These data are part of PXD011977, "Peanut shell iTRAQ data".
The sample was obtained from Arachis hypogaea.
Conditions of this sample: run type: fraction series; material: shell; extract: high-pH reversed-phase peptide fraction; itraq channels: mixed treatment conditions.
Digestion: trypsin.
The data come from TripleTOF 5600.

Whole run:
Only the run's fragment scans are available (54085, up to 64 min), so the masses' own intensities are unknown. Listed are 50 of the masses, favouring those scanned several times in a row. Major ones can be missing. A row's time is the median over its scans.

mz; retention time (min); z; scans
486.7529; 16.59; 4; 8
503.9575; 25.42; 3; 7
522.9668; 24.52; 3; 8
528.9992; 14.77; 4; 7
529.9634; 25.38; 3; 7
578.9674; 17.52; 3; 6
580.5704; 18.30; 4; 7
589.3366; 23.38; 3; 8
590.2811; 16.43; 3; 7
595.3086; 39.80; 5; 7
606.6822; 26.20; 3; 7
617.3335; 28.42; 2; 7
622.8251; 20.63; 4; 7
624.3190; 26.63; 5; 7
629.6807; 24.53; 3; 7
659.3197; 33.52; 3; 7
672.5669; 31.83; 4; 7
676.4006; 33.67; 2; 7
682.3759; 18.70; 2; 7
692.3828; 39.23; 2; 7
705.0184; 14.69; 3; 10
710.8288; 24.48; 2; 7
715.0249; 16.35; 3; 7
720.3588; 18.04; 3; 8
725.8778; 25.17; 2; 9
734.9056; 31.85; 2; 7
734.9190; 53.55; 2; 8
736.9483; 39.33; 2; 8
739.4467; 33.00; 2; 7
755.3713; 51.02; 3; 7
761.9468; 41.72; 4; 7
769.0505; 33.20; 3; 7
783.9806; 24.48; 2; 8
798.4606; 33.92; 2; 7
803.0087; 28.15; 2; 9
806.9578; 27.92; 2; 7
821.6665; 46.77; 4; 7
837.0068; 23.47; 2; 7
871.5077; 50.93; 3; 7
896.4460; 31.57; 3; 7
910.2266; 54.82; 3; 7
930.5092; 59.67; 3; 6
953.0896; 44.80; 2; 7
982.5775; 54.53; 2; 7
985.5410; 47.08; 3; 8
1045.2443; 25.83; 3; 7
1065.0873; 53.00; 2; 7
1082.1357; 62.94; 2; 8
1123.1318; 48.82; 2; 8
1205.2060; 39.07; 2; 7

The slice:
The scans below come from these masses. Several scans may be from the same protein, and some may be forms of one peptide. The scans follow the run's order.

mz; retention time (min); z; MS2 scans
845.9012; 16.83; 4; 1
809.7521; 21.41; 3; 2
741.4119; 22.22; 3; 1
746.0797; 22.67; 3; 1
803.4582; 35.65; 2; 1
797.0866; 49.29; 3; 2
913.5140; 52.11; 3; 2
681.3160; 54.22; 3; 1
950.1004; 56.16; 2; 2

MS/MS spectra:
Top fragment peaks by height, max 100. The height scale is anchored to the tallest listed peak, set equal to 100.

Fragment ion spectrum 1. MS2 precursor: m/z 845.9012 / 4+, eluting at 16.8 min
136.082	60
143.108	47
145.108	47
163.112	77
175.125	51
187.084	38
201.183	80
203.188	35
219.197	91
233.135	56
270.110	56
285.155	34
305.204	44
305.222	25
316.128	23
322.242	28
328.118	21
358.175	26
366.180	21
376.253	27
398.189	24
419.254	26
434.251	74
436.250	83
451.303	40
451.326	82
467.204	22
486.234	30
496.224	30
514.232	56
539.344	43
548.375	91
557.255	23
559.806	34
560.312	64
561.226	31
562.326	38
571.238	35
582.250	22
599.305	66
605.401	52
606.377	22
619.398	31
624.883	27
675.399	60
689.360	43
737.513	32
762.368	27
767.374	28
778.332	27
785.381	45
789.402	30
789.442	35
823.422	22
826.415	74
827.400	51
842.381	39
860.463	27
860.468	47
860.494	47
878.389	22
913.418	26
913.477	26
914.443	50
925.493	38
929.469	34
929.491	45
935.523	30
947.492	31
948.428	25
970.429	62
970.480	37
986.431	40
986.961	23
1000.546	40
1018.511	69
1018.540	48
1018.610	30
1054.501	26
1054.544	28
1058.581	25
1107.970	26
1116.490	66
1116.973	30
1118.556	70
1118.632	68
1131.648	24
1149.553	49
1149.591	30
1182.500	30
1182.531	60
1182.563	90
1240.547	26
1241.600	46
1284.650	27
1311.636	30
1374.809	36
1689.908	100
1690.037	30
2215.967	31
What it could be:
- [iTRAQ8plex]-EQLNASAMPYSESQDNAGEEVHENSALR (confidence 0.99)
Source protein: a variant or close relative of AIG1-type G domain-containing protein (Ahy_B02g059432, A0A445AGV1)
Peak annotations: b1 434.251; y7 826.415; y20²⁺ 1116.490; y5 560.312; b3 675.399; y14³⁺ 514.232; b7 1018.540; b5 860.468; b6-H2O 929.491; y6 689.360; b7-H2O 1000.546; y18²⁺ 986.431; y8 925.493; b4 789.442; b6 947.492; b8 1149.591; y12 1311.636; y9 1054.544; y20-NH3²⁺ 1107.970; y16²⁺ 878.389

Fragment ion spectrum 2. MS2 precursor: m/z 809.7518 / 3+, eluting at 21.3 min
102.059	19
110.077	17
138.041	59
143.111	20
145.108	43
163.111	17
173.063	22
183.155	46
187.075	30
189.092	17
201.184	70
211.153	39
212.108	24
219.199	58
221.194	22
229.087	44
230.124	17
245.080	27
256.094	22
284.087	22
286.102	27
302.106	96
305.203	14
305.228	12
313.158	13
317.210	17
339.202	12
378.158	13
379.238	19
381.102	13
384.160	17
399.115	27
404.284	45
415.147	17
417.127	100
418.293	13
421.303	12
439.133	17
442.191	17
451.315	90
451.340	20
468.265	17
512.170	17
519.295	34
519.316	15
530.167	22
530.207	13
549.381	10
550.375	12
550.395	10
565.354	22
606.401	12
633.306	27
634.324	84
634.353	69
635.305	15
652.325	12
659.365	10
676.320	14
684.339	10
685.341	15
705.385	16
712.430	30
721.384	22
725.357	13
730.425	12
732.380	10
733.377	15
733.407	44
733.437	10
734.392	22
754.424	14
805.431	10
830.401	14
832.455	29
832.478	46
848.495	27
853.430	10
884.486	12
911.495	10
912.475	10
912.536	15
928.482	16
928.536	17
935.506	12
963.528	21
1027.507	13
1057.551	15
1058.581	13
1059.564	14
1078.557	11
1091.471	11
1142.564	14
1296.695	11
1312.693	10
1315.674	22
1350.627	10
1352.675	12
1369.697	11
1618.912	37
What it could be:
- [iTRAQ8plex]-VDDVVPEPNTESEFNK[iTRAQ8plex] (confidence 0.99)
Source protein: AIG1-type G domain-containing protein (Ahy_B02g059432, A0A445AGV1)
Peak annotations: y1 451.315; b3 634.324; b5 832.478; b1 404.284; b4 733.407; y3 712.430; y2 565.354; y6 1057.551; b2 519.316; y9²⁺ 685.341; b7 1058.581; b10-H2O 1352.675; y9 1369.697; y5-NH3 911.495

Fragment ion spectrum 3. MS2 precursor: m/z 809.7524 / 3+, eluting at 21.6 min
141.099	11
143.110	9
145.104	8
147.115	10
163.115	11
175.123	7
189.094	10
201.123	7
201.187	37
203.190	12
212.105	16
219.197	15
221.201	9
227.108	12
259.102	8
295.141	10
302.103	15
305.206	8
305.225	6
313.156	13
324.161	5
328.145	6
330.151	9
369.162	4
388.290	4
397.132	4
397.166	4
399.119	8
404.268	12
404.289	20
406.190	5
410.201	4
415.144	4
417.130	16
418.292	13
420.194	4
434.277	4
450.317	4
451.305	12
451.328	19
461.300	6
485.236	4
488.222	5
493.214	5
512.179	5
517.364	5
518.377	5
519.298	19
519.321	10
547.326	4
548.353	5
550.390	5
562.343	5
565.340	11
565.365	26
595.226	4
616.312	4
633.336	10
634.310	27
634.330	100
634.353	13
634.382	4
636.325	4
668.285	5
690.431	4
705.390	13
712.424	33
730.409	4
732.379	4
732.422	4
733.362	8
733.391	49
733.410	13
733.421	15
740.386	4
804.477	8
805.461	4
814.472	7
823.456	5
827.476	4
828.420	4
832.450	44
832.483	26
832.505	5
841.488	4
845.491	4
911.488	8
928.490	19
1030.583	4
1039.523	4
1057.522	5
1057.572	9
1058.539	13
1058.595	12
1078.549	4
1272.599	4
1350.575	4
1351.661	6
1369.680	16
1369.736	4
Same precursor as scan 2 and at about the same time. The peaks in common include that scan's b3, b4, b5, y2, y3 and y9.
What it could be:
- [iTRAQ8plex]-VDDVVPEPNTESEFNK[iTRAQ8plex] (confidence 0.99)
Source protein: AIG1-type G domain-containing protein (Ahy_B02g059432, A0A445AGV1)
Peak annotations: b3 634.330; y3 712.424; b5 832.483; y2 565.365; b2 519.298; y5 928.490; y9 1369.680; b7 1058.539; b4 733.410; y5-NH3 911.488; b5-H2O 814.472; y9-H2O 1351.661; int PEPNTE 668.285; y6 1057.522; y4-H2O 823.456; y4 841.488; b3-H2O 616.312; y6-H2O 1039.523

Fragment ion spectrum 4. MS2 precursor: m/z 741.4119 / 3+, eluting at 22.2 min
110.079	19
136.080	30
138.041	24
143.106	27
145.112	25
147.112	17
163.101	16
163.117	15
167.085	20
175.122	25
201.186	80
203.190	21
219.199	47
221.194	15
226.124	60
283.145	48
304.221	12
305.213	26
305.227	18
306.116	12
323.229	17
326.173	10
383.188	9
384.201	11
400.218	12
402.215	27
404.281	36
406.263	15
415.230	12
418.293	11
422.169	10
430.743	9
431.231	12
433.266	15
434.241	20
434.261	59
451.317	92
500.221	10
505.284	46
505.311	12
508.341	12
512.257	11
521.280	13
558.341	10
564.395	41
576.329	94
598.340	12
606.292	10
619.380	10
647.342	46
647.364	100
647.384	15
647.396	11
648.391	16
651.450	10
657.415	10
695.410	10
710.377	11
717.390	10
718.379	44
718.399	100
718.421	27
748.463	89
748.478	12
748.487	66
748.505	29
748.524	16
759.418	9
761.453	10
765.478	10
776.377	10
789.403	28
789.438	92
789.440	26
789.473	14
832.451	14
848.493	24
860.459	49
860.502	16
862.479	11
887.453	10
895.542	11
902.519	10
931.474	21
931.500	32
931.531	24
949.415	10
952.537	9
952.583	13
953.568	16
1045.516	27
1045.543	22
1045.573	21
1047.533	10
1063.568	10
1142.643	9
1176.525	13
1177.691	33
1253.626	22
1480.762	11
What it could be:
- [iTRAQ8plex]-EAAAAAAANPQGFPSLK[iTRAQ8plex] (confidence 0.99)
Source protein: a variant or close relative of Uncharacterized protein (Ahy_A03g010635, A0A445DN07)
Peak annotations: b5 718.399; b4 647.364; b3 576.329; y1 451.317; y4 748.487; b1 434.261; b2 505.284; y2 564.395; y8 1177.691; b8 931.500; intact tag 305.213; b6 789.440; b11-NH3 1253.626; b9 1045.573; a1 406.263; y6 952.583; y5 895.542

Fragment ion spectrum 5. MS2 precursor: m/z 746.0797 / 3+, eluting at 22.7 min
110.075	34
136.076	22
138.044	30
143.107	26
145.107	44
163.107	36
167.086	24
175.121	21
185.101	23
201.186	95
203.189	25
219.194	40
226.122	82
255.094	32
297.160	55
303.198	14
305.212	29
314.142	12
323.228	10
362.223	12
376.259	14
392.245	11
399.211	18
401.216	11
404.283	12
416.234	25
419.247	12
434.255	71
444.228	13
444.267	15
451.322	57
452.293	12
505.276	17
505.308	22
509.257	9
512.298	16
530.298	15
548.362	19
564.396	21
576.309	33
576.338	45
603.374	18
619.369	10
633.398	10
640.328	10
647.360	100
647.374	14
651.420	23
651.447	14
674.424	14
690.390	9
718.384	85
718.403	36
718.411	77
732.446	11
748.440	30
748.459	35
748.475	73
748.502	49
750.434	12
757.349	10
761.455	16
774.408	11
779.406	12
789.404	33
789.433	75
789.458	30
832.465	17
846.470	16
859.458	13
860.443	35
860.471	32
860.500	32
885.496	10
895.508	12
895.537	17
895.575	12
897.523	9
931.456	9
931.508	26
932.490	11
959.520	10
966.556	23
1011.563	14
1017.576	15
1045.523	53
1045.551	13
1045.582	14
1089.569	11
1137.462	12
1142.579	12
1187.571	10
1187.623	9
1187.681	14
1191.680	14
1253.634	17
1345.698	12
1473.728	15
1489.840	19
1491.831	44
What it could be:
- [iTRAQ8plex]-EAAAAAAANPQAFPSLK[iTRAQ8plex] (confidence 0.99)
Source protein: Uncharacterized protein (Ahy_A03g010635, A0A445DN07)
Peak annotations: b4 647.360; b6 789.433; y4 748.475; b1 434.255; y1 451.322; b3 576.338; b5 718.403; b7 860.471; intact tag 305.212; b8 931.508; y2 564.396; b11-NH3 1253.634; y5 895.537; y3 651.447; y8 1191.680; b9 1045.551; a4 619.369

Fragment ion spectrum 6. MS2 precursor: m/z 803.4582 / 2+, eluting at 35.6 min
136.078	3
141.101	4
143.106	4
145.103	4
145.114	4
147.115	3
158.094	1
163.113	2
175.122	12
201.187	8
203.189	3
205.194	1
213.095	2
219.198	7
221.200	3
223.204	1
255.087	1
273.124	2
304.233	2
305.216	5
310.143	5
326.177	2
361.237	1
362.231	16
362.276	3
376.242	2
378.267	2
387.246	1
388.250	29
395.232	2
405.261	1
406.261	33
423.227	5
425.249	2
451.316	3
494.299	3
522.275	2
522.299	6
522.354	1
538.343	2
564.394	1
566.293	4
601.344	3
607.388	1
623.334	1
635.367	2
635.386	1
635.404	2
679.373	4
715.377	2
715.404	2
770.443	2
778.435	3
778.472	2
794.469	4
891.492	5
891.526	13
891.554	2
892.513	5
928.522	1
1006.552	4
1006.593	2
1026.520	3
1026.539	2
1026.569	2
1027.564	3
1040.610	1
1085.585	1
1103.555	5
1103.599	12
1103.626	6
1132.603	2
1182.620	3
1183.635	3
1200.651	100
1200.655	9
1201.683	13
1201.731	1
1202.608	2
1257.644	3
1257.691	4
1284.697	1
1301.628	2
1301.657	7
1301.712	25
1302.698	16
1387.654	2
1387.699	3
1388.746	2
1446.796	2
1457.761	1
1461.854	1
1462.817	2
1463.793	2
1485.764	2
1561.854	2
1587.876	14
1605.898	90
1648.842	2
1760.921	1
What it could be:
- [iTRAQ8plex]-TPPDIVLYLDR (confidence 0.99)
Source protein: AIG1-type G domain-containing protein (Ahy_B02g059432, A0A445AGV1)
Peak annotations: p 1605.898; b1 406.261; y7 891.526; y9 1103.599; y1 175.122; y10 1200.655; y5 679.373; y4 566.293; p-H2O²⁺ 794.469; y8 1006.552; immonium Y 136.078; y10-NH3 1183.635; y6 778.435; a1 378.267; b4 715.404; y2-NH3 273.124; y9-H2O 1085.585; b7 1040.610; y1-NH3 158.094

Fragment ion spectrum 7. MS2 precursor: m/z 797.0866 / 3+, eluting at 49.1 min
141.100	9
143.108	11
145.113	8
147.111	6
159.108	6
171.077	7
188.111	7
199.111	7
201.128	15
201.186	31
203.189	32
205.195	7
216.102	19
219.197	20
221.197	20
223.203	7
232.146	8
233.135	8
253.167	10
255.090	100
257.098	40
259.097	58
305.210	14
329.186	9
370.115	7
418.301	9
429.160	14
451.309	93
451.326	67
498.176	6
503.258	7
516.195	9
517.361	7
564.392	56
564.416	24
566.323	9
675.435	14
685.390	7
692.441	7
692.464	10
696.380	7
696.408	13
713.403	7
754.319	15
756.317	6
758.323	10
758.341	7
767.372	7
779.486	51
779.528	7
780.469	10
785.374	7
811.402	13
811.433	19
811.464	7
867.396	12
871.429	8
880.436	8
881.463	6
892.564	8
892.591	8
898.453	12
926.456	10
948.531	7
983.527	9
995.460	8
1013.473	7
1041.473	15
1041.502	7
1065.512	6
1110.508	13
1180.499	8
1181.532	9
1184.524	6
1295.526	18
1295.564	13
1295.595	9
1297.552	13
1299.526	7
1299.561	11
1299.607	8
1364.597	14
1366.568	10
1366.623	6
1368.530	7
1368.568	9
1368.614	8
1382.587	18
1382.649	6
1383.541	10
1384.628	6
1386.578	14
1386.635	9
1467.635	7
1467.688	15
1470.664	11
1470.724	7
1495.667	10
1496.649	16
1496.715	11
What it could be: no confident match

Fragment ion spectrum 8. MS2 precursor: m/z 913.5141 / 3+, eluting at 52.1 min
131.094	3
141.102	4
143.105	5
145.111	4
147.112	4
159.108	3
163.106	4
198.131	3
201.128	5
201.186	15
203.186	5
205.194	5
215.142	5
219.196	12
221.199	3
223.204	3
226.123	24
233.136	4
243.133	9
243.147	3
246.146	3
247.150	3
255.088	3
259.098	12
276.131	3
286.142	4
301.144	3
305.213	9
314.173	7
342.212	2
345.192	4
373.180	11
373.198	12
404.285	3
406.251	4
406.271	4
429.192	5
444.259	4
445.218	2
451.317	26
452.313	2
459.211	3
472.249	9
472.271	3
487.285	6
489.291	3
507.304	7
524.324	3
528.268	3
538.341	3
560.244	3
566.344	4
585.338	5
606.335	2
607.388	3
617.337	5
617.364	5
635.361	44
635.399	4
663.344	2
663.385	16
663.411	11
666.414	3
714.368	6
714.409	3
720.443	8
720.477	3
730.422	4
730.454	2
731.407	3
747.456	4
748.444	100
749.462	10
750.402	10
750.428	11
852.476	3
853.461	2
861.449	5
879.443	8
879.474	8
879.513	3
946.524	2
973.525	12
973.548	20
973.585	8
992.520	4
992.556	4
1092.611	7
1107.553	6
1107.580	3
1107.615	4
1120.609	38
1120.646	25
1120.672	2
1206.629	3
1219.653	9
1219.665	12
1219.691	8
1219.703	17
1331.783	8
What it could be:
- [iTRAQ8plex]-TTQIPQFVLEAVDIESPDK[iTRAQ8plex] (confidence 0.99)
Source protein: RNA helicase (Ahy_B07g086463, A0A444YA51)
Peak annotations: b4 748.444; b3 635.361; y1 451.317; b7 1120.646; b6 973.548; b8 1219.703; y4 750.428; y3 663.411; intact tag 305.213; y5 879.474; b2 507.304; int LEA 314.173; y5-H2O 861.449; b3-H2O 617.364; int PQFVL 585.338; y2 566.344; y6 992.556; y17-H2O²⁺ 1107.615; b2-H2O 489.291; y7 1107.580; y8 1206.629; b4-H2O 730.454

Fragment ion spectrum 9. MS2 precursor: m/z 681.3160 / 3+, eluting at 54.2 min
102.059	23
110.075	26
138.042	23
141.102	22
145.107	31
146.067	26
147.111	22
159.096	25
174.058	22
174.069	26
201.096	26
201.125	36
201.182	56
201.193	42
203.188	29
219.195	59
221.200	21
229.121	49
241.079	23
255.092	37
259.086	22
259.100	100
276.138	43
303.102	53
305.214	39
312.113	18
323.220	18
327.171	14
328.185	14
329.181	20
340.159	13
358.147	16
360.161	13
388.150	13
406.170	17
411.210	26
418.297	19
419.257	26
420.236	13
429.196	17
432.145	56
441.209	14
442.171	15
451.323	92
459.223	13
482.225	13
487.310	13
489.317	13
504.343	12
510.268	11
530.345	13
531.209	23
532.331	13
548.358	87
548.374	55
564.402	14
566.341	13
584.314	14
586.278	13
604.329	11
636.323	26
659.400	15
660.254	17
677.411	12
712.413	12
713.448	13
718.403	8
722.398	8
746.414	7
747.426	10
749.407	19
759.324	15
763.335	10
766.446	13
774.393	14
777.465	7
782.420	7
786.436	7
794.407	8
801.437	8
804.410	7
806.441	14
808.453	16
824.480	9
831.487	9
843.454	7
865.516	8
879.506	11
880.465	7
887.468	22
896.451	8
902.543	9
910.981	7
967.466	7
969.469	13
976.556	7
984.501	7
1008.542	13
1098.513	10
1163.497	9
What it could be:
- [Acetyl]-MEEVEVFQEAMEPK[iTRAQ8plex] (confidence 0.99)
Source protein: AIG1-type G domain-containing protein (Ahy_B02g059432, A0A445AGV1)
Peak annotations: y1 451.323; b3 432.145; y2 548.374; b2 303.102; intact tag 305.214; b4 531.209; b1 174.058; b5 660.254; y4 808.453; y3-H2O 659.400; b6 759.324; y6 1008.542; y3 677.411; y5 879.506; b9 1163.497

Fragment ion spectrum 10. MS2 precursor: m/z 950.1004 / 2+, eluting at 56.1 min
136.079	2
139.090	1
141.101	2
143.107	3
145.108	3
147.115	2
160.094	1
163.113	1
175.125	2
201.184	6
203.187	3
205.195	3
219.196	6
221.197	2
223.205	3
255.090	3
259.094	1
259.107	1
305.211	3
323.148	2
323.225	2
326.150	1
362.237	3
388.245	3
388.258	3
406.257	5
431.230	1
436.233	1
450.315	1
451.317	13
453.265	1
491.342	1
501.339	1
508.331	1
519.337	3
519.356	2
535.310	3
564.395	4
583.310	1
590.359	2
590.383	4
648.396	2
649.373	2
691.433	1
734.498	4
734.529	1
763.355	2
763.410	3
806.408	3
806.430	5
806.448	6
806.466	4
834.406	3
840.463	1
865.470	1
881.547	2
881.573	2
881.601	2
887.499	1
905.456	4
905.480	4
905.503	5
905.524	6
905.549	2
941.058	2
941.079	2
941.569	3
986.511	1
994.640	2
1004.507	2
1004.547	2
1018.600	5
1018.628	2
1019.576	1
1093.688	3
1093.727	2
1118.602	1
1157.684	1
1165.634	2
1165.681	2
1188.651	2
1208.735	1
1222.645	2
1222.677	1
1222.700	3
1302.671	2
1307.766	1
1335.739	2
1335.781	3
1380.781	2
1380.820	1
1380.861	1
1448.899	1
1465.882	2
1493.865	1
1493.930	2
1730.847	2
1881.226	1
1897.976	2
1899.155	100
What it could be:
- [iTRAQ8plex]-TLATDVLFGLLK[iTRAQ8plex] (confidence 0.90)
- [iTRAQ8plex]-TLATDVLFGLIK[iTRAQ8plex] (confidence 0.10)
Mass alone cannot separate the I and L versions.
Source protein: RNA helicase (Ahy_B07g086463, A0A444YA51)
Peak annotations for the first candidate: y1 451.317; b5 806.448; b6 905.524; b1 406.257; b7 1018.600; y4 734.498; y2 564.395; b3 590.383; b2 519.337; b9 1222.700; b10 1335.781; intact tag 305.211; p-NH3²⁺ 941.569; y7 1093.727; b8 1165.681; p-H2O²⁺ 941.079; y5 881.573; y11 1493.930; b6-H2O 887.499; a2 491.342; b4 691.433; y8 1208.735; y10 1380.820; b2-H2O 501.339

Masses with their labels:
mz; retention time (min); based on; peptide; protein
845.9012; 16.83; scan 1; [iTRAQ8plex]-EQLNASAMPYSESQDNAGEEVHENSALR; a variant or close relative of AIG1-type G domain-containing protein (A0A445AGV1)
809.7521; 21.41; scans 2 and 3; [iTRAQ8plex]-VDDVVPEPNTESEFNK[iTRAQ8plex]; AIG1-type G domain-containing protein (A0A445AGV1)
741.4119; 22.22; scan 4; [iTRAQ8plex]-EAAAAAAANPQGFPSLK[iTRAQ8plex]; a variant or close relative of Uncharacterized protein (A0A445DN07)
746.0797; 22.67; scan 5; [iTRAQ8plex]-EAAAAAAANPQAFPSLK[iTRAQ8plex]; Uncharacterized protein (A0A445DN07)
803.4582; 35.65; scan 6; [iTRAQ8plex]-TPPDIVLYLDR; AIG1-type G domain-containing protein (A0A445AGV1)
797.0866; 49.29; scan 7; unknown; -
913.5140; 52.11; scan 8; [iTRAQ8plex]-TTQIPQFVLEAVDIESPDK[iTRAQ8plex]; RNA helicase (A0A444YA51)
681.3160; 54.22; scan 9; [Acetyl]-MEEVEVFQEAMEPK[iTRAQ8plex]; AIG1-type G domain-containing protein (A0A445AGV1)
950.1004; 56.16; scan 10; [iTRAQ8plex]-TLATDVLFGLLK[iTRAQ8plex]; RNA helicase (A0A444YA51)

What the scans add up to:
- Scans 1, 2, 3, 6 and 9: 4 peptides of AIG1-type G domain-containing protein (Ahy_B02g059432, A0A445AGV1) or of its close relatives.
- Scans 4 and 5: 2 peptides of Uncharacterized protein (Ahy_A03g010635, A0A445DN07) or of its close relatives.
- Scans 8 and 10: 2 peptides of RNA helicase (Ahy_B07g086463, A0A444YA51). These scans cover residues 91-109 and 193-204 of its 775 residues.